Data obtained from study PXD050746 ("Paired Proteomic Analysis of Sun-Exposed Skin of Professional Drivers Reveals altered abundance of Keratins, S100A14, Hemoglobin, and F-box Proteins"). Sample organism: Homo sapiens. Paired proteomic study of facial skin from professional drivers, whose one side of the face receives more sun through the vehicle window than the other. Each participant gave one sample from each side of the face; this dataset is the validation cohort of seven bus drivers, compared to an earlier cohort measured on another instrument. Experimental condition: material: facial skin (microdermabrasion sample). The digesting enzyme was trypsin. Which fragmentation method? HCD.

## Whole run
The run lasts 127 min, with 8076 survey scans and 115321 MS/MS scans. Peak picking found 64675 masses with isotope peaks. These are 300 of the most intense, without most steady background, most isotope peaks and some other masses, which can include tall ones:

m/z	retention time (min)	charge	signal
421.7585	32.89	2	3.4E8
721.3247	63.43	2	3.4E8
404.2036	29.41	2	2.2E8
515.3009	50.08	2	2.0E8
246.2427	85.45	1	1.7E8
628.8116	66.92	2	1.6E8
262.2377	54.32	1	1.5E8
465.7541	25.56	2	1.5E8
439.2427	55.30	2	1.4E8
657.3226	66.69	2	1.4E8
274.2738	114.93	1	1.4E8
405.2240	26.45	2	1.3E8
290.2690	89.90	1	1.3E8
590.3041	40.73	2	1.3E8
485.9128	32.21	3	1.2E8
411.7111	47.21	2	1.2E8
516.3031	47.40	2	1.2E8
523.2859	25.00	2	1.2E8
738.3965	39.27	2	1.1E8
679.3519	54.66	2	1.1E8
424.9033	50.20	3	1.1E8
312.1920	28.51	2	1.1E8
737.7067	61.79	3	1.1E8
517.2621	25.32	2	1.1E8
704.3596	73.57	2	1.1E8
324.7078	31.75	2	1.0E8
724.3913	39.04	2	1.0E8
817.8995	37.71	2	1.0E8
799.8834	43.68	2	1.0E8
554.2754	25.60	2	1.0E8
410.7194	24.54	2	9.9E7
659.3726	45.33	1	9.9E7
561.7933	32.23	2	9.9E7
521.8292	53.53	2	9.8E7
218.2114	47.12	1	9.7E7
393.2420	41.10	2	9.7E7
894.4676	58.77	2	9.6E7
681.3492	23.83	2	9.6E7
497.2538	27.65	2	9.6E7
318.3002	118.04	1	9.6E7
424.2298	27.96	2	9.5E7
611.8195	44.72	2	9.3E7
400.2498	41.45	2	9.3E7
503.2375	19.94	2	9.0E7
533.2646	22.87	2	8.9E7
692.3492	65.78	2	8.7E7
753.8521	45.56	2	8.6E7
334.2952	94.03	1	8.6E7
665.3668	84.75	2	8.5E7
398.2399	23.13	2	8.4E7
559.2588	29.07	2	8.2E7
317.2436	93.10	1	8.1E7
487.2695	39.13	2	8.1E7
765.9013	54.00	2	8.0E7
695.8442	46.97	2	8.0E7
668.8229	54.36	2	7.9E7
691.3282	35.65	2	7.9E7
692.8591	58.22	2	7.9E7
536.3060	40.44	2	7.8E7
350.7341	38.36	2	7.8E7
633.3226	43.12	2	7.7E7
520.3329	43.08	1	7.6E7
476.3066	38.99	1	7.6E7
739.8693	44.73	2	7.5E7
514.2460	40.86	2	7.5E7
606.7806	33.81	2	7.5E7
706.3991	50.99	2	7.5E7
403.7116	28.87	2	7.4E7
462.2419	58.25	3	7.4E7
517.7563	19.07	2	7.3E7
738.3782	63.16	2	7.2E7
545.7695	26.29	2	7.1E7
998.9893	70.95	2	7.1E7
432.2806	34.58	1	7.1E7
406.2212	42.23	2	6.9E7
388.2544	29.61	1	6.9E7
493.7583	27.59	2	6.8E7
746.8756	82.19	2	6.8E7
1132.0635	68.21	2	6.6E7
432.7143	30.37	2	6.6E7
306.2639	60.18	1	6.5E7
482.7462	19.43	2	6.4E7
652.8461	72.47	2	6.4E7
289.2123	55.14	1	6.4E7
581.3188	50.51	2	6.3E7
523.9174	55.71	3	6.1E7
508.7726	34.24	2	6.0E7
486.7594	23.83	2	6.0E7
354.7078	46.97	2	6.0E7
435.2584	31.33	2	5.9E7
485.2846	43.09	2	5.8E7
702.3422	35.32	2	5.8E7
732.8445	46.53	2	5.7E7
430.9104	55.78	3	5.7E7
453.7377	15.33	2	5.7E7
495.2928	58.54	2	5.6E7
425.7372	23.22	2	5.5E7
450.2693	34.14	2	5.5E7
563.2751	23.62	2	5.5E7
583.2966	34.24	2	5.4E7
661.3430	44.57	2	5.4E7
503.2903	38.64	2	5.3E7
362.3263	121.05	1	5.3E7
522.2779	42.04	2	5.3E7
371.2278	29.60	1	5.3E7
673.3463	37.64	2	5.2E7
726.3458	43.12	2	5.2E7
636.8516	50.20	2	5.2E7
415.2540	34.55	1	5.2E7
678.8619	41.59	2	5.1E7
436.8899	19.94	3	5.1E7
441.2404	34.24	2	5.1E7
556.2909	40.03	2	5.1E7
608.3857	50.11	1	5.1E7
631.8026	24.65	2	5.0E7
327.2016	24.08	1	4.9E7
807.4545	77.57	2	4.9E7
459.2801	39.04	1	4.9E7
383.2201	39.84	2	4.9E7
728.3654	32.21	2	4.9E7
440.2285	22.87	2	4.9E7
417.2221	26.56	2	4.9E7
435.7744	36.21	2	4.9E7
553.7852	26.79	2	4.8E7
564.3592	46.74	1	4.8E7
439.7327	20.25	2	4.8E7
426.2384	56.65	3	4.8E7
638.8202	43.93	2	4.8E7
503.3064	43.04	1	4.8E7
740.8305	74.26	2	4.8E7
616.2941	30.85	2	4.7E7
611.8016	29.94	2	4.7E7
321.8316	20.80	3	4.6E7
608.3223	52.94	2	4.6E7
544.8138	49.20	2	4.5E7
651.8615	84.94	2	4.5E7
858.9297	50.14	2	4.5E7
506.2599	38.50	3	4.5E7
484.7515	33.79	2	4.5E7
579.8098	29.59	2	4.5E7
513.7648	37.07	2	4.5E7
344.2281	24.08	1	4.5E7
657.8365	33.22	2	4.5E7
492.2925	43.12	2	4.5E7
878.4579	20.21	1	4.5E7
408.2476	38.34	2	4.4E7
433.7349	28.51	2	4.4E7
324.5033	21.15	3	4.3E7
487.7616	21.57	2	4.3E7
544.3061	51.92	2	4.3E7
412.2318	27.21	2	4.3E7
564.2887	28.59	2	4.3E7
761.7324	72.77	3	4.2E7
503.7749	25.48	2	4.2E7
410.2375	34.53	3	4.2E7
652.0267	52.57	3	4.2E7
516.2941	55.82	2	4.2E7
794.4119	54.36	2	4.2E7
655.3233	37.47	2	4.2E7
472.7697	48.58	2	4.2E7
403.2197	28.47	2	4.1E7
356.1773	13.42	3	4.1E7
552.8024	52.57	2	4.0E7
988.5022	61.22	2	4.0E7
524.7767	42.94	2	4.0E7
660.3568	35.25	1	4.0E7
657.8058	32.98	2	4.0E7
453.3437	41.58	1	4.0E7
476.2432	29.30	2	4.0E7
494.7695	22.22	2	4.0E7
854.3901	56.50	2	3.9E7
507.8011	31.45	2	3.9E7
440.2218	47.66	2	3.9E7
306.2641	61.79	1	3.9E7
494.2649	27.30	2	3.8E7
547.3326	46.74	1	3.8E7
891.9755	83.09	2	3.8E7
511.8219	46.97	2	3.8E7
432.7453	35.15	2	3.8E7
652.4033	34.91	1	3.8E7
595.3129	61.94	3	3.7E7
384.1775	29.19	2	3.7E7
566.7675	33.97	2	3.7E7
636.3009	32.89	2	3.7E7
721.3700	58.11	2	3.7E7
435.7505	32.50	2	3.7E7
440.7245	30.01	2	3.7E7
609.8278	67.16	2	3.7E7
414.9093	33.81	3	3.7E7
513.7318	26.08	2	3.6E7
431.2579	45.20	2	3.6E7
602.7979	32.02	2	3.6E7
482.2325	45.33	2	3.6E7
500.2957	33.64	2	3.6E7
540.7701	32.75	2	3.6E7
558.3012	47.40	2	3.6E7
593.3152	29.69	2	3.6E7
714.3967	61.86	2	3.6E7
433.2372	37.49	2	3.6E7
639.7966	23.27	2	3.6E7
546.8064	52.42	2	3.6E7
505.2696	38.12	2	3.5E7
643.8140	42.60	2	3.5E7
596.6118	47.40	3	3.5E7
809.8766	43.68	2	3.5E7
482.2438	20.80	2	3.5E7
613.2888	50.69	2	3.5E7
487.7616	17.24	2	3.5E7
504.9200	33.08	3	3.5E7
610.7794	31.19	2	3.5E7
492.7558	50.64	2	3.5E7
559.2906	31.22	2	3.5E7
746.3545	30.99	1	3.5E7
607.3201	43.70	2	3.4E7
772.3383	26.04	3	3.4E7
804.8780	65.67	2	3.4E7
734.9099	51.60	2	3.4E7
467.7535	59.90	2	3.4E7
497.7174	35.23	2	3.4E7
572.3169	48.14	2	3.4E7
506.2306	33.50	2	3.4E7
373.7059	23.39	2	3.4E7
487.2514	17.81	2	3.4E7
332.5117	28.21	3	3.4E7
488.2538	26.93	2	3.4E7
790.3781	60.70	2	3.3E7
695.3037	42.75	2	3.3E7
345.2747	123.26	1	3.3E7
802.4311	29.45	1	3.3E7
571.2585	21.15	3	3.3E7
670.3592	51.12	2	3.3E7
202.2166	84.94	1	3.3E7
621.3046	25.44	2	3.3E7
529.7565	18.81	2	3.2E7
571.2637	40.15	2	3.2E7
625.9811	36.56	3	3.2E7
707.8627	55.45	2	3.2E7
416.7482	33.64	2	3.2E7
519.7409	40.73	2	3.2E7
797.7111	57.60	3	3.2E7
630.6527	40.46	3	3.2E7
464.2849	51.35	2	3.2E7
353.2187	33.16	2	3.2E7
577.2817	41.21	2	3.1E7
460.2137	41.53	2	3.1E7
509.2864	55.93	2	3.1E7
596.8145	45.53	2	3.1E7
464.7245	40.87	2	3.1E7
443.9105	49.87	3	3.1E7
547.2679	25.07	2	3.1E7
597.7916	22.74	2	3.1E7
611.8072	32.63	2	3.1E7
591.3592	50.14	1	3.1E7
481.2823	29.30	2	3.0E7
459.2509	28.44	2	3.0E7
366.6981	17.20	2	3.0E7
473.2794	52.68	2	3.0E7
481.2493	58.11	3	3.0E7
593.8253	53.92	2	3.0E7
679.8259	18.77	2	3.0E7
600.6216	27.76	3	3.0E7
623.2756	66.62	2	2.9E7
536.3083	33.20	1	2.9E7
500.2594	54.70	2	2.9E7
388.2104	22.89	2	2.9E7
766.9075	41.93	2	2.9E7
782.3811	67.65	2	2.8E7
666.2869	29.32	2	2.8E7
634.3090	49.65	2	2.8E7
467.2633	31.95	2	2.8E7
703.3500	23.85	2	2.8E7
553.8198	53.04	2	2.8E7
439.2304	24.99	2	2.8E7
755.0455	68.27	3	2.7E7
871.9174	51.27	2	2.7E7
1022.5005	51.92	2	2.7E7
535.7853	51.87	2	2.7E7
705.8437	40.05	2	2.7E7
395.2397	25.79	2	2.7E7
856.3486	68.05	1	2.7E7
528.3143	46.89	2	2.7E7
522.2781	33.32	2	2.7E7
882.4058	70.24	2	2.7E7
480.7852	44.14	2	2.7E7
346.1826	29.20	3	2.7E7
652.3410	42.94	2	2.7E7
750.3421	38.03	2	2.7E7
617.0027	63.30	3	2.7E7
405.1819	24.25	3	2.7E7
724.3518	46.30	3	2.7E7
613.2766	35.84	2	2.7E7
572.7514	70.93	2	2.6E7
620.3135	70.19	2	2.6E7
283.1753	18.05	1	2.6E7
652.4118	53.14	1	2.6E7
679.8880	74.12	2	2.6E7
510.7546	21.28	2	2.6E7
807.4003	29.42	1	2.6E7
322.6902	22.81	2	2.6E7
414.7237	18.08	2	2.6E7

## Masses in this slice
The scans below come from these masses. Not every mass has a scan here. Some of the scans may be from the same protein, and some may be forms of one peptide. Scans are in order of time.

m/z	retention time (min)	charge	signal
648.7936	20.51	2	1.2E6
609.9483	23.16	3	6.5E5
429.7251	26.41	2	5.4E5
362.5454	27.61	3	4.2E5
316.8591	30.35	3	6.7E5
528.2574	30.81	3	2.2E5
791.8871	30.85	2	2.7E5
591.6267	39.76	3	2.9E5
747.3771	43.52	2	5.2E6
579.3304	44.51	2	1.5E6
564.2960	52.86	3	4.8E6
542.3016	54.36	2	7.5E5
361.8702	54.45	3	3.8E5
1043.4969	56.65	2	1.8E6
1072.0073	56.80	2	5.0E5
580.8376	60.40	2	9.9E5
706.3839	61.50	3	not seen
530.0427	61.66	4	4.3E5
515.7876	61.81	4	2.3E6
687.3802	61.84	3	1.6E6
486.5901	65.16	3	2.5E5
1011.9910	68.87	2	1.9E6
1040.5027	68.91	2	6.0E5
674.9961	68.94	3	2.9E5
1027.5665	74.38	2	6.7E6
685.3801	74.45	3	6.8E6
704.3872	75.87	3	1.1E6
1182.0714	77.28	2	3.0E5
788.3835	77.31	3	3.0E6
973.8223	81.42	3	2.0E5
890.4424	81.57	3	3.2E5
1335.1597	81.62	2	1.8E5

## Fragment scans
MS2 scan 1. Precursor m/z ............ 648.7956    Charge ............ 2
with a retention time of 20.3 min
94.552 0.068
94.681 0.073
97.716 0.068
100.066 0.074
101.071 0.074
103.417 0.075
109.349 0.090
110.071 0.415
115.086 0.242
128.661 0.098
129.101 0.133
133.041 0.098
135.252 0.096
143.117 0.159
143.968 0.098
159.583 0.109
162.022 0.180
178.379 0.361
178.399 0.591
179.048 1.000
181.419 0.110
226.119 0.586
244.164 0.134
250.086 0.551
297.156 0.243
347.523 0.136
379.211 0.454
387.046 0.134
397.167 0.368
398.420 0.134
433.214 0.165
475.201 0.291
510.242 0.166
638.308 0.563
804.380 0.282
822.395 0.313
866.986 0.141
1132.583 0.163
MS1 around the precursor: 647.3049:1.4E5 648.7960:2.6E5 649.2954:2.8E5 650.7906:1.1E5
What each peak is:
m/z 179.048: y1
m/z 250.086: y2
m/z 475.201: y4
m/z 379.211: b3
m/z 510.242: b4
m/z 638.308: b5
m/z 822.395: b7
m/z 804.380: b7-H2O
m/z 226.119: int QP
m/z 297.156: int PQA
m/z 397.167: int QHM
m/z 101.071: Q immonium
m/z 110.071: H immonium
m/z 133.041: C(cam) immonium
ID: IQHMQPSPQAC[+57.0215]
Confidence: confident
Protein: Ribonuclease 7 (RNASE7, Q9H1E1)

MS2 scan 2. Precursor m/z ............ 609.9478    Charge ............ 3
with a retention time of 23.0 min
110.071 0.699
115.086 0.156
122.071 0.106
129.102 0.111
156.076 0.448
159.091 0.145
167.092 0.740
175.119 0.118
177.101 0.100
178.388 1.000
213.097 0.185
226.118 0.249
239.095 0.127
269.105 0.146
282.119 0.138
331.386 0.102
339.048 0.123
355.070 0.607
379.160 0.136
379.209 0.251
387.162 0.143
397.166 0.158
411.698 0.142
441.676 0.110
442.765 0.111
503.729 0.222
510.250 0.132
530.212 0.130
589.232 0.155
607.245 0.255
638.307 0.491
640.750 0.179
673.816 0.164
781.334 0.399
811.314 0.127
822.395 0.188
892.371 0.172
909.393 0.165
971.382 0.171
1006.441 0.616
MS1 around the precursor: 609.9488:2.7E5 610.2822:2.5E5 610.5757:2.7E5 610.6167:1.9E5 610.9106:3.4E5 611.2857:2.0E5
Against scan 1, this peptide measures about 531.24 Da heavier. Recurring here: scan 1's b3, b4, b5 and b7. Shifted by that mass: scan 1's y2 to 781.334 (y7 here), y4 to 1006.441 (y9 here).
What each peak is:
m/z 781.334: y7
m/z 909.393: y8
m/z 1006.441: y9
m/z 503.729: y9(2+)
m/z 379.209: b3
m/z 510.250: b4
m/z 638.307: b5
m/z 822.395: b7
m/z 411.698: b7(2+)
m/z 129.102: y1-H2O
m/z 892.371: y8-NH3
m/z 397.166: int QHM
m/z 110.071: H immonium
ID: IQHMQPSPQAC[+57.0215]NSAMK
Confidence: fairly confident
Protein: Ribonuclease 7 (RNASE7, Q9H1E1)

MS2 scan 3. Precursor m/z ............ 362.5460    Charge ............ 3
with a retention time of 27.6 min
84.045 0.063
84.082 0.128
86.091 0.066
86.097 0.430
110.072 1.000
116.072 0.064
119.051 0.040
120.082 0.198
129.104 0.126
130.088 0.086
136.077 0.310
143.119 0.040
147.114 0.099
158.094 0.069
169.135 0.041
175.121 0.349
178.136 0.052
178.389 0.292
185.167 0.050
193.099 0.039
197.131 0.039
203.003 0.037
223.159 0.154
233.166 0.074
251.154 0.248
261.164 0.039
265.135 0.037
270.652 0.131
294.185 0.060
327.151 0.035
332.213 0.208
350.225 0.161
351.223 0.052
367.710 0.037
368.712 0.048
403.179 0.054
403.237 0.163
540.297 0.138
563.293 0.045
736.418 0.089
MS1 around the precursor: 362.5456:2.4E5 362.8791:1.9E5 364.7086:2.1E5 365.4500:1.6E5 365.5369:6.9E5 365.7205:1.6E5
What each peak is:
m/z 175.121: y1
m/z 403.237: y3
m/z 540.297: y4
m/z 270.652: y4(2+)
m/z 736.418: y6
m/z 368.712: y6(2+)
m/z 251.154: b2
m/z 350.225: b3
m/z 158.094: y1-NH3
m/z 332.213: b3-H2O
m/z 223.159: a2
m/z 169.135: int VP-CO
m/z 197.131: int VP
m/z 86.097: L/I immonium
m/z 110.072: H immonium
ID: HLVPVHLDR
Confidence: confident
Protein: Ribonuclease 7 (RNASE7, Q9H1E1)

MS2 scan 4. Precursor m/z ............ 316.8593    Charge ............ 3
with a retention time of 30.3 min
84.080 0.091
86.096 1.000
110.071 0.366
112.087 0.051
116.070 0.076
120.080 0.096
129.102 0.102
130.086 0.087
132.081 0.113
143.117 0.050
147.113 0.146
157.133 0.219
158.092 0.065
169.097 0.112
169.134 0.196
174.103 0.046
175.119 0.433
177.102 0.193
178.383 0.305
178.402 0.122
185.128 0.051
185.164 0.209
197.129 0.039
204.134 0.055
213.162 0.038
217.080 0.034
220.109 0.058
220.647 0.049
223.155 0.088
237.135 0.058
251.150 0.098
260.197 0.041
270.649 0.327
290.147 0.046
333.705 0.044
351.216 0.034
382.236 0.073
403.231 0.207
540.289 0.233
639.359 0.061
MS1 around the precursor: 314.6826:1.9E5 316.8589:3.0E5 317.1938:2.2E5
Compared with scan 3, the neutral mass is about 137.06 Da lighter. Recurring here: that scan's y1, y3, y4 and y4(2+). Moved by the same mass: scan 3's b3 to 213.162 (b2 here).
What each peak is:
m/z 175.119: y1
m/z 290.147: y2
m/z 403.231: y3
m/z 540.289: y4
m/z 270.649: y4(2+)
m/z 639.359: y5
m/z 213.162: b2
m/z 158.092: y1-NH3
m/z 185.164: a2
m/z 169.134: int VP-CO
m/z 197.129: int VP
m/z 223.155: int HL-CO
m/z 237.135: int VH
m/z 251.150: int HL
m/z 86.096: L/I immonium
m/z 110.071: H immonium
m/z 112.087: R-NH3 immonium
ID: LVPVHLDR
Confidence: confident
Protein: Ribonuclease 7 (RNASE7, Q9H1E1)

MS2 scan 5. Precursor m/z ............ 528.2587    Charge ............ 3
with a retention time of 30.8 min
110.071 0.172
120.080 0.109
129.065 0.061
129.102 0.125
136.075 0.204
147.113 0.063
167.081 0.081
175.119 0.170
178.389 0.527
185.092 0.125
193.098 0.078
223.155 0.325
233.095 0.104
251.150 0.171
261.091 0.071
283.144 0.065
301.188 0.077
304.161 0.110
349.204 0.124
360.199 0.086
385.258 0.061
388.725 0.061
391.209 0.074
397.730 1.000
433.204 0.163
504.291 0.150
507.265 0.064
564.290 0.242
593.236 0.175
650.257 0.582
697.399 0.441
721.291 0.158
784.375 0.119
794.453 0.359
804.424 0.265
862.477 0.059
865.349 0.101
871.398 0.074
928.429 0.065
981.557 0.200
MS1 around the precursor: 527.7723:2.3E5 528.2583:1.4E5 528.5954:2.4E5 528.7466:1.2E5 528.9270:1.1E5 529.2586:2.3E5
What each peak is:
m/z 175.119: y1
m/z 304.161: y2
m/z 433.204: y3
m/z 593.236: y4
m/z 650.257: y5
m/z 721.291: y6
m/z 865.349: y8
m/z 391.209: b4
m/z 504.291: b5
m/z 862.477: b9
m/z 110.071: H immonium
ID: GPVHIITGSAGC[+57.0215]EER
Confidence: confident
Protein: Acid phosphatase type 7 (ACP7, Q6ZNF0)

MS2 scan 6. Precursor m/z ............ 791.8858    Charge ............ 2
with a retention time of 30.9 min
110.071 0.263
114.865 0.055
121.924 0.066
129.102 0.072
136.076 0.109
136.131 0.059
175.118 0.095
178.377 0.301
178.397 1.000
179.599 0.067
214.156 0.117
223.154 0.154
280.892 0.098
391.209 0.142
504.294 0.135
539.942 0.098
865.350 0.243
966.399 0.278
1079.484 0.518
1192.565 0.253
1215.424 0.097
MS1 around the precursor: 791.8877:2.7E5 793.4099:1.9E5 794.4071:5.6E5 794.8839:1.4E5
The same neutral mass as scan 5, at another charge and at about the same time. The peaks in common include scan 5's b4, b5, y1 and y8.
What each peak is:
m/z 175.118: y1
m/z 865.350: y8
m/z 966.399: y9
m/z 1079.484: y10
m/z 1192.565: y11
m/z 391.209: b4
m/z 504.294: b5
m/z 110.071: H immonium
ID: GPVHIITGSAGC[+57.0215]EER
Confidence: fairly confident
Protein: Acid phosphatase type 7 (ACP7, Q6ZNF0)

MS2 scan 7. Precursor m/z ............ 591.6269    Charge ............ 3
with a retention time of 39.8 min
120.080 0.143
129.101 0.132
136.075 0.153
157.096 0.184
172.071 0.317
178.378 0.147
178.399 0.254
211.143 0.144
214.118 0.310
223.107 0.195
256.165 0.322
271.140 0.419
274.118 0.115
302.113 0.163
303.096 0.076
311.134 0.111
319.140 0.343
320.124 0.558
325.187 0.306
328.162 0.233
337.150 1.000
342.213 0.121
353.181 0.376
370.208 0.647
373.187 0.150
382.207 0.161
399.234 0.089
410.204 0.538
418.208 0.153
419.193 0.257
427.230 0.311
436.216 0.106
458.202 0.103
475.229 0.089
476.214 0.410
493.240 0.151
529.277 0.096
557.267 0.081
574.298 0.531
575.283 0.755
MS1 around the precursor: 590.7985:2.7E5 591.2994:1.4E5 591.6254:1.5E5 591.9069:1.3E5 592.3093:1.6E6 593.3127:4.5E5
What each peak is:
m/z 575.283: y11(2+)
m/z 129.101: y1-H2O
m/z 120.080: F immonium
ID: LHEPFSSVAATC[+57.0215]QTPK
Confidence: tentative
Protein: Ribonuclease 7 (RNASE7, Q9H1E1), if the peptide is right

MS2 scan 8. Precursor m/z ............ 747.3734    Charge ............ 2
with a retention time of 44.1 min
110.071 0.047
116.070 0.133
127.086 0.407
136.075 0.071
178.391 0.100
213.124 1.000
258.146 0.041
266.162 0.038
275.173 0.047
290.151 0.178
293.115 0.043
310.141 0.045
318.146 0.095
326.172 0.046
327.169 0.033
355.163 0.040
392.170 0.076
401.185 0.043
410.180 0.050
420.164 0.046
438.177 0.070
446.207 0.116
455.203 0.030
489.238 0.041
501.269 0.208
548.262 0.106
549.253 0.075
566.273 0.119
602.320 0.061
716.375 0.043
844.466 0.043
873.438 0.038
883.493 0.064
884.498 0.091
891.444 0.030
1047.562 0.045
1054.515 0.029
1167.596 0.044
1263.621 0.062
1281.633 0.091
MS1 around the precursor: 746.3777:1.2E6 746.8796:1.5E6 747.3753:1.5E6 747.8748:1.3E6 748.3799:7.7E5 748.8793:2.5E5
What each peak is:
m/z 116.070: y1
m/z 213.124: y2
m/z 327.169: y3
m/z 438.177: b4
m/z 566.273: b5
m/z 891.444: b8
m/z 1054.515: b9
m/z 1167.596: b10
m/z 1281.633: b11
m/z 310.141: y3-NH3
m/z 420.164: b4-H2O
m/z 548.262: b5-H2O
m/z 549.253: b5-NH3
m/z 873.438: b8-H2O
m/z 1263.621: b11-H2O
m/z 410.180: a4
m/z 266.162: int HK
m/z 326.172: int PID
m/z 489.238: int PIDY
m/z 602.320: int PIDYL
m/z 110.071: H immonium
m/z 136.075: Y immonium
ID: EGNHKPIDYLNPP
Confidence: confident
Protein: Arginase-1 (ARG1, P05089)

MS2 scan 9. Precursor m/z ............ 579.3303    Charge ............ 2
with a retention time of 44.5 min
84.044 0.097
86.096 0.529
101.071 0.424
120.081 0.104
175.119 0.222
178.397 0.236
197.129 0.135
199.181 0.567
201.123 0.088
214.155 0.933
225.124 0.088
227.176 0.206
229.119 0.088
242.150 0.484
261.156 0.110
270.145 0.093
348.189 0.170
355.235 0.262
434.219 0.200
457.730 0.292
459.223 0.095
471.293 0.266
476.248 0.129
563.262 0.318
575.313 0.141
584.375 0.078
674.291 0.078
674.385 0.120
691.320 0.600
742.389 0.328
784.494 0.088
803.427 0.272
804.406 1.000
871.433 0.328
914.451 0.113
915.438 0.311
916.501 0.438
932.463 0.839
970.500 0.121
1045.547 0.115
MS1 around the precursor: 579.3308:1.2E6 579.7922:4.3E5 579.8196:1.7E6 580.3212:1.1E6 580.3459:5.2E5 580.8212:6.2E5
What each peak is:
m/z 261.156: y3
m/z 348.189: y4
m/z 476.248: y5
m/z 575.313: y6
m/z 674.385: y7
m/z 803.427: y8
m/z 242.150: b2
m/z 355.235: b3
m/z 459.223: y5-NH3
m/z 101.071: a1
m/z 214.155: a2
m/z 84.044: E-H2O immonium
m/z 86.096: L/I immonium
ID: [+57.0215]-ALLEVVQSGGK
Confidence: tentative
Protein: Proteasome subunit alpha type-7 (PSMA7, O14818) (or a close relative), if the peptide is right

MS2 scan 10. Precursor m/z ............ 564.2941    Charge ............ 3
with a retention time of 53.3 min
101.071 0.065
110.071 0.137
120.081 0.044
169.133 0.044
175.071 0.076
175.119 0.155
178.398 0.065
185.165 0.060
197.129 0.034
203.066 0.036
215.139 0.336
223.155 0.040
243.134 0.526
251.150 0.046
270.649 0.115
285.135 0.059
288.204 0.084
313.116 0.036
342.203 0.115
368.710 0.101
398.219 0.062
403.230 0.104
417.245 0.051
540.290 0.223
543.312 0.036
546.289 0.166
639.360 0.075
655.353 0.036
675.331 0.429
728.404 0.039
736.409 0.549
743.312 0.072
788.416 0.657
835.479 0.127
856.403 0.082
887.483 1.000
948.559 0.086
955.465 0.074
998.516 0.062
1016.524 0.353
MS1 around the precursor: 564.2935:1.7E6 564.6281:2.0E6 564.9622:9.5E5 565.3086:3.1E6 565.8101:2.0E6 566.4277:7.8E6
Relative to scan 3, the neutral mass is about 605.24 Da heavier. Shared peaks include scan 3's y1, y3, y4, y4(2+), y6 and y6(2+). Moved by the same mass: that scan's b2 to 856.403 (b7 here), b3 to 955.465 (b8 here).
What each peak is:
m/z 175.119: y1
m/z 403.230: y3
m/z 540.290: y4
m/z 270.649: y4(2+)
m/z 639.360: y5
m/z 736.409: y6
m/z 368.710: y6(2+)
m/z 835.479: y7
m/z 948.559: y8
m/z 543.312: y9(2+)
m/z 788.416: y13(2+)
m/z 203.066: b2
m/z 743.312: b6
m/z 856.403: b7
m/z 955.465: b8
m/z 313.116: b3-H2O
m/z 175.071: a2
m/z 169.133: int VP-CO
m/z 197.129: int VP
m/z 223.155: int HL-CO
m/z 251.150: int HL
m/z 285.135: int FH
m/z 398.219: int FHL
m/z 101.071: Q immonium
m/z 110.071: H immonium
m/z 120.081: F immonium
ID: DSQQFHLVPVHLDR
Confidence: confident
Protein: Ribonuclease 7 (RNASE7, Q9H1E1)

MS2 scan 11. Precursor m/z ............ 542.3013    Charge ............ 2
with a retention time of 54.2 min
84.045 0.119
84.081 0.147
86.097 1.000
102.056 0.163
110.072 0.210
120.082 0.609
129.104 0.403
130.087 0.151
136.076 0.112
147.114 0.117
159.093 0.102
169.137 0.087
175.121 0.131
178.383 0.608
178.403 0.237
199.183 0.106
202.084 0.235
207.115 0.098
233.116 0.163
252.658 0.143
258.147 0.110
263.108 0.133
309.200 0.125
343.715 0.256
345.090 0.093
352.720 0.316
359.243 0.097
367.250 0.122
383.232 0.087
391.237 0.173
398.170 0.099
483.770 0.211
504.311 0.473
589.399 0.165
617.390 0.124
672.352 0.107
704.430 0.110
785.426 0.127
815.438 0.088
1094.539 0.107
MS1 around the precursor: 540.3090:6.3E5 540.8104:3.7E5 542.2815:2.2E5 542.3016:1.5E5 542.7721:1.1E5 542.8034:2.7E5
What each peak is:
m/z 233.116: y2
m/z 367.250: b3
m/z 504.311: b4
m/z 252.658: b4(2+)
m/z 617.390: b5
m/z 309.200: b5(2+)
m/z 704.430: b6
m/z 352.720: b6(2+)
m/z 483.770: b8(2+)
m/z 343.715: b6-H2O(2+)
m/z 589.399: a5
m/z 263.108: int FD
m/z 86.097: L/I immonium
m/z 110.072: H immonium
m/z 120.082: F immonium
ID: RPIHLSFDV
Confidence: confident
Protein: Arginase-1 (ARG1, P05089)

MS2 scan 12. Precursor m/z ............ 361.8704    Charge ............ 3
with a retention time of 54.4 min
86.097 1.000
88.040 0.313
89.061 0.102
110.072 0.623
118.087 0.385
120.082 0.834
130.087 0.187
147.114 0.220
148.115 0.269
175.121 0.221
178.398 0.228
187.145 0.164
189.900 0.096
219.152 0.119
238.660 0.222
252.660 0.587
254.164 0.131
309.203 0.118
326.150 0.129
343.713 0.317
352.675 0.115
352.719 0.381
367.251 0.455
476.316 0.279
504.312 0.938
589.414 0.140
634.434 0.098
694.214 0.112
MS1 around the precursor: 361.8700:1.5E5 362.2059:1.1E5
The same neutral mass as scan 11, at another charge and at about the same time. The peaks in common include that scan's b3, b4, b4(2+), b5(2+) and b6(2+).
What each peak is:
m/z 118.087: y1
m/z 254.164: b2
m/z 367.251: b3
m/z 504.312: b4
m/z 252.660: b4(2+)
m/z 309.203: b5(2+)
m/z 352.719: b6(2+)
m/z 175.121: b3-H2O(2+)
m/z 343.713: b6-H2O(2+)
m/z 476.316: a4
m/z 86.097: L/I immonium
m/z 88.040: D immonium
m/z 110.072: H immonium
m/z 120.082: F immonium
ID: RPIHLSFDV
Confidence: confident
Protein: Arginase-1 (ARG1, P05089)

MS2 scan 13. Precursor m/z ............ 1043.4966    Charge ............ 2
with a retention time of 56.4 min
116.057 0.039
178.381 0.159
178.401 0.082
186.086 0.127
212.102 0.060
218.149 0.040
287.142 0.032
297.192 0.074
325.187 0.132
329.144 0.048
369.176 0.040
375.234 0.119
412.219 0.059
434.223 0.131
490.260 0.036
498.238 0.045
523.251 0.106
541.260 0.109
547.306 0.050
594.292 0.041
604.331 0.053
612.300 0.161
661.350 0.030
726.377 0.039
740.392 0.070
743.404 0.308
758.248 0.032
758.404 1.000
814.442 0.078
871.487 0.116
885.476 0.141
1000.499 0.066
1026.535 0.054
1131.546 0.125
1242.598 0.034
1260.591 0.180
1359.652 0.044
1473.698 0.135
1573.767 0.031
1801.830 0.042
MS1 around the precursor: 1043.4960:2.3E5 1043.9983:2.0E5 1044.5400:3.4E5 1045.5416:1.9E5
What each peak is:
m/z 375.234: y3
m/z 490.260: y4
m/z 743.404: y7
m/z 814.442: y8
m/z 885.476: y9
m/z 1000.499: y10
m/z 1131.546: y11
m/z 1260.591: y12
m/z 1359.652: y13
m/z 1473.698: y14
m/z 1801.830: y18
m/z 186.086: b2
m/z 726.377: y7-NH3
m/z 325.187: int APGV
m/z 329.144: int DVN
m/z 369.176: int PGVD
ID: GQVGGDVNVEMDAAPGVDLSR
Confidence: confident
Protein: Keratin, type I cytoskeletal 14 (KRT14, P02533) (or a close relative)

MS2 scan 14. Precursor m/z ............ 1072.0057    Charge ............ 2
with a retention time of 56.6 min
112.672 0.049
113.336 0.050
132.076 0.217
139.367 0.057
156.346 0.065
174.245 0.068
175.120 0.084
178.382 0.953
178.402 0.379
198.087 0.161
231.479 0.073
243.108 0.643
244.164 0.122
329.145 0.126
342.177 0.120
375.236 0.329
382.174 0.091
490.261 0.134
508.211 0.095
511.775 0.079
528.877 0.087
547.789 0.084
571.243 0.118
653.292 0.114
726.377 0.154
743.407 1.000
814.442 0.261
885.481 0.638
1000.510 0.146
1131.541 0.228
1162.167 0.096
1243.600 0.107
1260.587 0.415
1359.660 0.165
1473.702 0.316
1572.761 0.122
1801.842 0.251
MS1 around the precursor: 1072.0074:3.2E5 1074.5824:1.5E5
Relative to scan 13, this peptide measures about 57.02 Da heavier. Recurring here: that scan's y8, y9, y10, y11, y12, y13, y14 and y18. Shifted by that mass: scan 13's b2 to 243.108.
What each peak is:
m/z 175.120: y1
m/z 375.236: y3
m/z 490.261: y4
m/z 743.407: y7
m/z 814.442: y8
m/z 885.481: y9
m/z 1000.510: y10
m/z 1131.541: y11
m/z 1260.587: y12
m/z 1359.660: y13
m/z 1473.702: y14
m/z 1572.761: y15
m/z 1801.842: y18
m/z 243.108: b2
m/z 342.177: b3
m/z 571.243: b6
m/z 726.377: y7-NH3
m/z 382.174: b4-NH3
m/z 653.292: b7-NH3
m/z 329.145: int DVN
ID: [+57.0215]-GQVGGDVNVEMDAAPGVDLSR
Confidence: tentative
Protein: Keratin, type I cytoskeletal 14 (KRT14, P02533) (or a close relative), if the peptide is right

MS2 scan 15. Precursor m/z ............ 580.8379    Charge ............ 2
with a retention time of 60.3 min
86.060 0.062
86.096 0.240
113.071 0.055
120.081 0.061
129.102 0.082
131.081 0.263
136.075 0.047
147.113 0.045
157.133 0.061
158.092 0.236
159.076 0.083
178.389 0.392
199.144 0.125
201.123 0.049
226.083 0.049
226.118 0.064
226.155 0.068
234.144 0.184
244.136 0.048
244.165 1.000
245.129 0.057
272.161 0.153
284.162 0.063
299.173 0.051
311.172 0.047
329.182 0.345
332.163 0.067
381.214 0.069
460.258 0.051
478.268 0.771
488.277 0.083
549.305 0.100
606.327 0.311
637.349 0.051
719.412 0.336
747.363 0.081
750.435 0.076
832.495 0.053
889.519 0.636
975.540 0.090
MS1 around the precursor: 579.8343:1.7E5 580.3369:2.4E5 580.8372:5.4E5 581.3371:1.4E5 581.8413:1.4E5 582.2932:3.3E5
What each peak is:
m/z 147.113: y1
m/z 234.144: y2
m/z 381.214: y3
m/z 478.268: y4
m/z 549.305: y5
m/z 606.327: y6
m/z 719.412: y7
m/z 832.495: y8
m/z 889.519: y9
m/z 159.076: b1
m/z 272.161: b2
m/z 329.182: b3
m/z 129.102: y1-H2O
m/z 460.258: y4-H2O
m/z 311.172: b3-H2O
m/z 131.081: a1
m/z 244.165: a2
m/z 226.118: int GAP
m/z 245.129: int PF
m/z 332.163: int PFS
m/z 86.096: L/I immonium
m/z 120.081: F immonium
ID: [+57.0215]-TIGIIGAPFSK
Confidence: leaning
Protein: Arginase-1 (ARG1, P05089), if the peptide is right

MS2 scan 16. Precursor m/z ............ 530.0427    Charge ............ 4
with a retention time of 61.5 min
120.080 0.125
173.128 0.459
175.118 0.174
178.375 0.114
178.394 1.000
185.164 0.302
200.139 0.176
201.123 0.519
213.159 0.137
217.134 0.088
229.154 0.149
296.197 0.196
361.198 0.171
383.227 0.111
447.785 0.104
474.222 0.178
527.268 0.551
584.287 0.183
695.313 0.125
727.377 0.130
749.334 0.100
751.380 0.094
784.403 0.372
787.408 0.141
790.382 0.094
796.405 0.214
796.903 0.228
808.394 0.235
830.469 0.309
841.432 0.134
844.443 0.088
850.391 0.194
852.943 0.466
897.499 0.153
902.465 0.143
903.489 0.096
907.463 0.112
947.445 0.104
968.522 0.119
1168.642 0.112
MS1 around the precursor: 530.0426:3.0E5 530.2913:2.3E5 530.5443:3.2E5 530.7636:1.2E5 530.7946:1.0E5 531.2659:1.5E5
What each peak is:
m/z 175.118: y1
m/z 527.268: y5
m/z 727.377: y7
m/z 784.403: y8
m/z 897.499: y9
m/z 968.522: y10
m/z 1168.642: y12
m/z 796.405: y16(2+)
m/z 852.943: y17(2+)
m/z 902.465: y18(2+)
m/z 201.123: b2
m/z 296.197: b3-H2O
m/z 173.128: a2
m/z 185.164: int LV-CO
m/z 213.159: int LV
m/z 796.903: y16(2+) isotope
ID: ISLVLGGDH[+57.0215]SLAIGSISGHAR
Confidence: tentative
Competing matches: ISLVLGGD[+57.0215]HSLAIGSISGHAR (doubtful)
Protein: Arginase-1 (ARG1, P05089), if the peptide is right

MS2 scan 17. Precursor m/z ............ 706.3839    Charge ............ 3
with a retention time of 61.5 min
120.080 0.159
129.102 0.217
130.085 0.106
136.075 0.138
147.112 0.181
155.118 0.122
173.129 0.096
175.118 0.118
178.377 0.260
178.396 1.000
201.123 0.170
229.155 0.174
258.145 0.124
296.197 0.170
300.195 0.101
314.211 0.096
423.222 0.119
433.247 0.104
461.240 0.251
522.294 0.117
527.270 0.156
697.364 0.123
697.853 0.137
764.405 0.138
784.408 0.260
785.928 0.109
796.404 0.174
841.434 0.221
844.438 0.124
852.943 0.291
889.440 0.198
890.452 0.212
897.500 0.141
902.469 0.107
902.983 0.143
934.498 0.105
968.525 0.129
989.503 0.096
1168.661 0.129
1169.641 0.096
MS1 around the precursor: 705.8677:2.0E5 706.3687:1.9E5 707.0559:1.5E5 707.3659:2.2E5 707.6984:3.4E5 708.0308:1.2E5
What each peak is:
m/z 175.118: y1
m/z 527.270: y5
m/z 784.408: y8
m/z 897.500: y9
m/z 968.525: y10
m/z 1168.661: y12
m/z 796.404: y16(2+)
m/z 852.943: y17(2+)
m/z 902.469: y18(2+)
m/z 201.123: b2
m/z 314.211: b3
m/z 844.438: y17-NH3(2+)
m/z 296.197: b3-H2O
m/z 173.129: a2
m/z 258.145: int IGS
m/z 300.195: int SLV
ID: ISLVLGGDH[+57.0215]SLAIGSISGHAR
Confidence: tentative
Competing matches: ISLVLGGD[+57.0215]HSLAIGSISGHAR (doubtful)
Protein: Arginase-1 (ARG1, P05089), if the peptide is right

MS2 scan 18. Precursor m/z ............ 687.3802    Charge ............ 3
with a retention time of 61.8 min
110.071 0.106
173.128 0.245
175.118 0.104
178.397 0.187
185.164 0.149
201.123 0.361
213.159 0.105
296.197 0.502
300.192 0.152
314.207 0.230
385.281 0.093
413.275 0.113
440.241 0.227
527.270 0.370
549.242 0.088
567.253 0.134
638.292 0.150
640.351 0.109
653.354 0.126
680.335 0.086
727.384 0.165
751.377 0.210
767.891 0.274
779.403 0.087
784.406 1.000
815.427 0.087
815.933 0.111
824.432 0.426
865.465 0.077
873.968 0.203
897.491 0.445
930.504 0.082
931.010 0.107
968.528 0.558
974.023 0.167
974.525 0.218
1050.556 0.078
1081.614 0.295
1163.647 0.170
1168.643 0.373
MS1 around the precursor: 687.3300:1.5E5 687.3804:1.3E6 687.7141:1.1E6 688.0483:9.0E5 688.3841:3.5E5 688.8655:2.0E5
What each peak is:
m/z 175.118: y1
m/z 440.241: y4
m/z 527.270: y5
m/z 640.351: y6
m/z 727.384: y7
m/z 784.406: y8
m/z 897.491: y9
m/z 968.528: y10
m/z 1081.614: y11
m/z 1168.643: y12
m/z 653.354: y13(2+)
m/z 767.891: y16(2+)
m/z 824.432: y17(2+)
m/z 873.968: y18(2+)
m/z 930.504: y19(2+)
m/z 974.023: y20(2+)
m/z 201.123: b2
m/z 314.207: b3
m/z 413.275: b4
m/z 1163.647: b12
m/z 815.427: y17-H2O(2+)
m/z 296.197: b3-H2O
m/z 173.128: a2
m/z 385.281: a4
m/z 185.164: int LV-CO
m/z 213.159: int LV
m/z 300.192: int SLV
m/z 110.071: H immonium
m/z 815.933: y17-H2O(2+) isotope
m/z 931.010: y19(2+) isotope
m/z 974.525: y20(2+) isotope
ID: ISLVLGGDHSLAIGSISGHAR
Confidence: confident
Protein: Arginase-1 (ARG1, P05089)

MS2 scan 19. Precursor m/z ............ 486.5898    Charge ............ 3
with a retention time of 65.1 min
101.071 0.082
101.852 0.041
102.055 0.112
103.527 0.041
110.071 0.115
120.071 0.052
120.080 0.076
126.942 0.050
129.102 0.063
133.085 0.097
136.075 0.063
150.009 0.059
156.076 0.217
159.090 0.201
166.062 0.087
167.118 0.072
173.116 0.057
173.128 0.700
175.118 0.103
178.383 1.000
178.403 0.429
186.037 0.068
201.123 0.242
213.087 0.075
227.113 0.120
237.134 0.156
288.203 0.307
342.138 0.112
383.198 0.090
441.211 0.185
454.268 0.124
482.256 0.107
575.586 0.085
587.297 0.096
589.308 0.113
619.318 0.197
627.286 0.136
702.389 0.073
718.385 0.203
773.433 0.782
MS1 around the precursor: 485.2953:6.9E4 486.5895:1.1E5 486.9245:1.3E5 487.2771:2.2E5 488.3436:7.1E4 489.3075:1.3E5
What each peak is:
m/z 156.076: y1
m/z 227.113: y2
m/z 342.138: y3
m/z 441.211: y4
m/z 627.286: y5
m/z 237.134: b2
m/z 619.318: b6
m/z 718.385: b7
m/z 482.256: int PDLGV
m/z 110.071: H immonium
m/z 159.090: W immonium
ID: VHPDLGVIWVDAH
Confidence: confident
Protein: Arginase-1 (ARG1, P05089)

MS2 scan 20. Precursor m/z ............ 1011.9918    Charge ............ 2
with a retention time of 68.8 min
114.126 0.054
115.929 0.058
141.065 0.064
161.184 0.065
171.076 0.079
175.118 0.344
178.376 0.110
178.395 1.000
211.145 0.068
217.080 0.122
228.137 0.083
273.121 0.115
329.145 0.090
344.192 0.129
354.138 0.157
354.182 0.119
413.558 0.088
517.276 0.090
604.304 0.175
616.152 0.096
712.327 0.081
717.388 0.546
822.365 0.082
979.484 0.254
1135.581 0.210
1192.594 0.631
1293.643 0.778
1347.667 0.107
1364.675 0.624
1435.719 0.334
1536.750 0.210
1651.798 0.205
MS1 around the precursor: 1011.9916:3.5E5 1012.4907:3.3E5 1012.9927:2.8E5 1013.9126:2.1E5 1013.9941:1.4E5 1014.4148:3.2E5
What each peak is:
m/z 175.118: y1
m/z 517.276: y4
m/z 604.304: y5
m/z 717.388: y6
m/z 979.484: y8
m/z 1135.581: y10
m/z 1192.594: y11
m/z 1293.643: y12
m/z 1364.675: y13
m/z 1435.719: y14
m/z 1536.750: y15
m/z 1651.798: y16
m/z 273.121: b4
m/z 1347.667: y13-NH3
m/z 141.065: b2-H2O
m/z 354.182: b5-H2O
m/z 712.327: b9-H2O
m/z 217.080: int DT
m/z 329.145: int GGVD
ID: GTGGVDTAATGGVFDISNLDR
Confidence: confident
Protein: Creatine kinase U-type, mitochondrial (CKMT1A, P12532)

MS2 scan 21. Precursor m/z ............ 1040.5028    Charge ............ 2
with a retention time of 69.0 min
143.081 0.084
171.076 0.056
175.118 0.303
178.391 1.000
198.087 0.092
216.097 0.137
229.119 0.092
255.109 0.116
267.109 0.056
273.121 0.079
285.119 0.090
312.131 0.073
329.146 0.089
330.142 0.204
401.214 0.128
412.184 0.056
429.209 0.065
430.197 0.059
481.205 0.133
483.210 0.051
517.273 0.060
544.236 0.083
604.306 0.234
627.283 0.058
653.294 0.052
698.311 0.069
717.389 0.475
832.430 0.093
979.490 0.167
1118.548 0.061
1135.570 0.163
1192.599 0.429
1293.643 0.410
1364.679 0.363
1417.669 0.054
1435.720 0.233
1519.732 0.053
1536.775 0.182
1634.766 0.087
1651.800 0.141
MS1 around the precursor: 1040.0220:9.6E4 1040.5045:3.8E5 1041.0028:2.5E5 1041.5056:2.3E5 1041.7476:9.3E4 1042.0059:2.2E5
Compared with scan 20, the neutral mass is about 57.02 Da heavier. Recurring here: scan 20's y8, y10, y11, y12, y13, y14, y15 and y16. Moved by the same mass: that scan's b4 to 330.142.
What each peak is:
m/z 175.118: y1
m/z 517.273: y4
m/z 604.306: y5
m/z 717.389: y6
m/z 979.490: y8
m/z 1135.570: y10
m/z 1192.599: y11
m/z 1293.643: y12
m/z 1364.679: y13
m/z 1435.720: y14
m/z 1536.775: y15
m/z 1651.800: y16
m/z 216.097: b2
m/z 273.121: b3
m/z 330.142: b4
m/z 429.209: b5
m/z 544.236: b6
m/z 1118.548: y10-NH3
m/z 1519.732: y15-NH3
m/z 1634.766: y16-NH3
m/z 198.087: b2-H2O
m/z 255.109: b3-H2O
m/z 312.131: b4-H2O
m/z 698.311: b8-H2O
m/z 401.214: a5
m/z 143.081: int AA
m/z 229.119: int DI
m/z 329.146: int GGVD
m/z 430.197: int DISN
ID: [+57.0215]-GTGGVDTAATGGVFDISNLDR
Confidence: tentative
Protein: Creatine kinase U-type, mitochondrial (CKMT1A, P12532), if the peptide is right

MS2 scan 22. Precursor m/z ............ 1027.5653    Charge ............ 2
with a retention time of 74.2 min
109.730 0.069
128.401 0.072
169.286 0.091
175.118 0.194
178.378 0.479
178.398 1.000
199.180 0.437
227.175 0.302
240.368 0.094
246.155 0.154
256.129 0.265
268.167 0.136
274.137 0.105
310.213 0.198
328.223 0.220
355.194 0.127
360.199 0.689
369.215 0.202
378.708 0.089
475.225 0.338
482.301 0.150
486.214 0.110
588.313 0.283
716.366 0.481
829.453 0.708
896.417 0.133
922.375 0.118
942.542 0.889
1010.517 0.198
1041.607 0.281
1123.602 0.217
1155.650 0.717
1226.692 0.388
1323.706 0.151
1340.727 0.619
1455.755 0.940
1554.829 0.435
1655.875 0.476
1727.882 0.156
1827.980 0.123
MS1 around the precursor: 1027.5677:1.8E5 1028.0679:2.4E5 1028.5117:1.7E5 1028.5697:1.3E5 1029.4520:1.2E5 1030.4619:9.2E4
What each peak is:
m/z 175.118: y1
m/z 246.155: y2
m/z 360.199: y3
m/z 475.225: y4
m/z 588.313: y5
m/z 716.366: y6
m/z 829.453: y7
m/z 942.542: y8
m/z 1041.607: y9
m/z 1155.650: y10
m/z 1226.692: y11
m/z 1340.727: y12
m/z 1455.755: y13
m/z 1554.829: y14
m/z 1655.875: y15
m/z 1827.980: y17
m/z 227.175: b2
m/z 328.223: b3
m/z 1323.706: y12-NH3
m/z 310.213: b3-H2O
m/z 482.301: b5-H2O
m/z 199.180: a2
ID: ILTATVDNANVLLQIDNAR
Confidence: confident
Protein: Keratin, type I cytoskeletal 14 (KRT14, P02533) (or a close relative)

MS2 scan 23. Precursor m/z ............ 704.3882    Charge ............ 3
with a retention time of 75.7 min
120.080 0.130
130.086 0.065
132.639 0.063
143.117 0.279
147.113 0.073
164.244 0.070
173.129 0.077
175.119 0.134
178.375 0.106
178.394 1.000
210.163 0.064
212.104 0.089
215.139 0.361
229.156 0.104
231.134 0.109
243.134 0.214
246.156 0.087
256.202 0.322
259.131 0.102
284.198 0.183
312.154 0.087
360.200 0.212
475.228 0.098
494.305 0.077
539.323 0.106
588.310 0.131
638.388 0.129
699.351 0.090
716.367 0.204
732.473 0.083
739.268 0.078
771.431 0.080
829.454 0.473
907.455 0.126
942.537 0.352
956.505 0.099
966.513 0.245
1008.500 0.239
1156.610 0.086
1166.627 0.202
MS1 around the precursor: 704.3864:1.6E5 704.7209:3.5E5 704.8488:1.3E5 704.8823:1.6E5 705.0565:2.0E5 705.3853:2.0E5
Compared with scan 22, the neutral mass is about 57.03 Da heavier. Recurring here: scan 22's y1, y2, y3, y4, y5, y6, y7 and y8. Shifted by that mass: that scan's b2 to 284.198.
What each peak is:
m/z 175.119: y1
m/z 246.156: y2
m/z 360.200: y3
m/z 475.228: y4
m/z 588.310: y5
m/z 716.367: y6
m/z 829.454: y7
m/z 942.537: y8
m/z 284.198: b2
m/z 771.431: b7
m/z 956.505: b9
m/z 699.351: y6-NH3
m/z 539.323: b5-H2O
m/z 638.388: b6-H2O
m/z 143.117: a1
m/z 256.202: a2
m/z 215.139: int LT
ID: [+57.0215]-ILTATVDNANVLLQIDNAR
Confidence: leaning
Protein: Keratin, type I cytoskeletal 14 (KRT14, P02533) (or a close relative), if the peptide is right

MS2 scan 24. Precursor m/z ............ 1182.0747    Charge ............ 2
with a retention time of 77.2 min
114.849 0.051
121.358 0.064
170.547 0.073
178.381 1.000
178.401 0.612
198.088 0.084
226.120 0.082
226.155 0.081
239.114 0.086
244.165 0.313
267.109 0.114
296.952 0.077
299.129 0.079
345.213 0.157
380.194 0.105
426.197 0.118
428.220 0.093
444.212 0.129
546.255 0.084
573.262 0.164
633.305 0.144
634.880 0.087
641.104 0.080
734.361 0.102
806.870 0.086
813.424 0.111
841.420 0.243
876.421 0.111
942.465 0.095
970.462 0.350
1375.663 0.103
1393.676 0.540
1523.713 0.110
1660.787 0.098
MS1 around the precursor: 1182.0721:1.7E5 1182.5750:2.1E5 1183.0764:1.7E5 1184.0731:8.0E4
What each peak is:
m/z 244.165: y2
m/z 345.213: y3
m/z 633.305: y5
m/z 734.361: y6
m/z 876.421: y8
m/z 1393.676: y13
m/z 444.212: b4
m/z 841.420: b7
m/z 970.462: b8
m/z 226.155: y2-H2O
m/z 1375.663: y13-H2O
m/z 426.197: b4-H2O
m/z 573.262: b5-H2O
m/z 813.424: a7
m/z 942.465: a8
m/z 239.114: int HE-CO
m/z 267.109: int HE
m/z 380.194: int LHE
ID: DLNTFLHEPFSSVAATC[+57.0215]QTPK
Confidence: fairly confident
Protein: Ribonuclease 7 (RNASE7, Q9H1E1)

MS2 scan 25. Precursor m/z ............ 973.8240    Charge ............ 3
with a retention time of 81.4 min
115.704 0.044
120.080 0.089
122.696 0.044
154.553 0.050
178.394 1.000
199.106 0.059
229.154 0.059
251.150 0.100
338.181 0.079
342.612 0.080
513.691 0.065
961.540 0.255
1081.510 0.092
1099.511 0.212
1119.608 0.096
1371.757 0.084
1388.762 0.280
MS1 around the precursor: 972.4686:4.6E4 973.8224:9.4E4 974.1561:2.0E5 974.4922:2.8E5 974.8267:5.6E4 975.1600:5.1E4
What each peak is:
m/z 961.540: y9
m/z 1119.608: y11
m/z 1388.762: y14
m/z 251.150: b2
m/z 338.181: b3
m/z 1099.511: b10
m/z 1081.510: b10-H2O
m/z 199.106: int TP
m/z 120.080: F immonium
ID: HLSFDVDGLDPSFTPATGTPVVGGLTYR
Confidence: tentative
Protein: Arginase-1 (ARG1, P05089), if the peptide is right

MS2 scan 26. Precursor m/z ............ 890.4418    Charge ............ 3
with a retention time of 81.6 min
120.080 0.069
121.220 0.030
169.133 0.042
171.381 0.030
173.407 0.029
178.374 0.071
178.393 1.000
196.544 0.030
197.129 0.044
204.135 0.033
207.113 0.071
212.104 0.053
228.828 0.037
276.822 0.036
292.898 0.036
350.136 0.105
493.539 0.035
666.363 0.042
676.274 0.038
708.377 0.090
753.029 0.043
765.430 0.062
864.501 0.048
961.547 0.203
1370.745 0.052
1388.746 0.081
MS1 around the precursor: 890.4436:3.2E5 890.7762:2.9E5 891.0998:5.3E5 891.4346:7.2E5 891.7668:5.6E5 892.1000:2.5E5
What each peak is:
m/z 666.363: y6
m/z 765.430: y7
m/z 864.501: y8
m/z 961.547: y9
m/z 1388.746: y14
m/z 350.136: b3
m/z 1370.745: y14-H2O
m/z 207.113: a2
m/z 120.080: F immonium
ID: SFDVDGLDPSFTPATGTPVVGGLTYR
Confidence: tentative
Protein: Arginase-1 (ARG1, P05089), if the peptide is right

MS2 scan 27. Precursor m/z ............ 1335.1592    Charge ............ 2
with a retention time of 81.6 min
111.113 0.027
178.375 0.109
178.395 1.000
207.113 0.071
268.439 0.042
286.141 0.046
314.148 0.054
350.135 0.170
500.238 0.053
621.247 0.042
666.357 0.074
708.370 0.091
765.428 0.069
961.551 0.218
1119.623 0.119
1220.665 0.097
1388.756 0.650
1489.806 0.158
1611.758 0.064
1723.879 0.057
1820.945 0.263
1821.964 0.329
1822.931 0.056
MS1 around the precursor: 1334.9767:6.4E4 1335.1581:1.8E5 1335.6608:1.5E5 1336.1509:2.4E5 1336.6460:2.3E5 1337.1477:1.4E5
What each peak is:
m/z 666.357: y6
m/z 765.428: y7
m/z 961.551: y9
m/z 1119.623: y11
m/z 1220.665: y12
m/z 1388.756: y14
m/z 1489.806: y15
m/z 1820.945: y18
m/z 350.135: b3
m/z 621.247: b6
m/z 207.113: a2
m/z 286.141: int DGL
m/z 1821.964: y18 isotope
ID: SFDVDGLDPSFTPATGTPVVGGLTYR
Confidence: fairly confident
Protein: Arginase-1 (ARG1, P05089)

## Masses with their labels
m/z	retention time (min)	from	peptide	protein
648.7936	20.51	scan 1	IQHMQPSPQAC[+57.0215]	RNASE7
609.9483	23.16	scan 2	IQHMQPSPQAC[+57.0215]NSAMK	RNASE7
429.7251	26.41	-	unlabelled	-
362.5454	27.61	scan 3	HLVPVHLDR	RNASE7
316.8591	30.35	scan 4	LVPVHLDR	RNASE7
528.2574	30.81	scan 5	GPVHIITGSAGC[+57.0215]EER	ACP7
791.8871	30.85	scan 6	GPVHIITGSAGC[+57.0215]EER	ACP7
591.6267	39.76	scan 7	LHEPFSSVAATC[+57.0215]QTPK (only a guess)	RNASE7, if the peptide is right
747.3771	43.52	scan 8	EGNHKPIDYLNPP	ARG1
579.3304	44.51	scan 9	[+57.0215]-ALLEVVQSGGK (uncertain)	PSMA7 (or a close relative), if the peptide is right
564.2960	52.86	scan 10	DSQQFHLVPVHLDR	RNASE7
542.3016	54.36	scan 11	RPIHLSFDV	ARG1
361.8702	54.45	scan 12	RPIHLSFDV	ARG1
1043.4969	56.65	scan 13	GQVGGDVNVEMDAAPGVDLSR	KRT14 (or a close relative)
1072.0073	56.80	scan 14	[+57.0215]-GQVGGDVNVEMDAAPGVDLSR (uncertain)	KRT14 (or a close relative), if the peptide is right
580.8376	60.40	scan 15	[+57.0215]-TIGIIGAPFSK (uncertain)	ARG1, if the peptide is right
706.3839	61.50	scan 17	ISLVLGGDH[+57.0215]SLAIGSISGHAR (uncertain)	ARG1, if the peptide is right
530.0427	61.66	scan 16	ISLVLGGDH[+57.0215]SLAIGSISGHAR (uncertain)	ARG1, if the peptide is right
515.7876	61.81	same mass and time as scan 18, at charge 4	ISLVLGGDHSLAIGSISGHAR	ARG1
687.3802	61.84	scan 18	ISLVLGGDHSLAIGSISGHAR	ARG1
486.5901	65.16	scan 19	VHPDLGVIWVDAH	ARG1
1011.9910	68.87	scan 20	GTGGVDTAATGGVFDISNLDR	CKMT1A
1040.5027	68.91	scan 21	[+57.0215]-GTGGVDTAATGGVFDISNLDR (uncertain)	CKMT1A, if the peptide is right
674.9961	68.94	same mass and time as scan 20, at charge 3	GTGGVDTAATGGVFDISNLDR	CKMT1A
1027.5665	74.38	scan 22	ILTATVDNANVLLQIDNAR	KRT14 (or a close relative)
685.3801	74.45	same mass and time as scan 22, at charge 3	ILTATVDNANVLLQIDNAR	KRT14 (or a close relative)
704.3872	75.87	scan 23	[+57.0215]-ILTATVDNANVLLQIDNAR (uncertain)	KRT14 (or a close relative), if the peptide is right
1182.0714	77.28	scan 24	DLNTFLHEPFSSVAATC[+57.0215]QTPK	RNASE7
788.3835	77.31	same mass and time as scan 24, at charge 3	DLNTFLHEPFSSVAATC[+57.0215]QTPK	RNASE7
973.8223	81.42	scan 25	HLSFDVDGLDPSFTPATGTPVVGGLTYR (uncertain)	ARG1, if the peptide is right
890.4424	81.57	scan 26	SFDVDGLDPSFTPATGTPVVGGLTYR (uncertain)	ARG1, if the peptide is right
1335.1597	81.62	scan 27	SFDVDGLDPSFTPATGTPVVGGLTYR	ARG1

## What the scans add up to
- Scans 1, 2, 3, 4, 10 and 24: 6 peptides of Ribonuclease 7 (RNASE7, Q9H1E1). These scans cover residues 41-56, 67-87 and 141-154 of its 156 residues. Scan 7 may belong here too.
- Scans 8, 11, 12, 18, 19 and 27: 5 peptides of Arginase-1 (ARG1, P05089). These scans cover residues 93-126, 225-255 and 309-321 of its 322 residues. Scans 15, 16, 17, 25 and 26 may belong here too.
- Scans 13 and 22: 2 peptides of Keratin, type I cytoskeletal 14 (KRT14, P02533). These scans cover residues 176-194 and 262-282 of its 472 residues. Scans 14 and 23 may belong here too.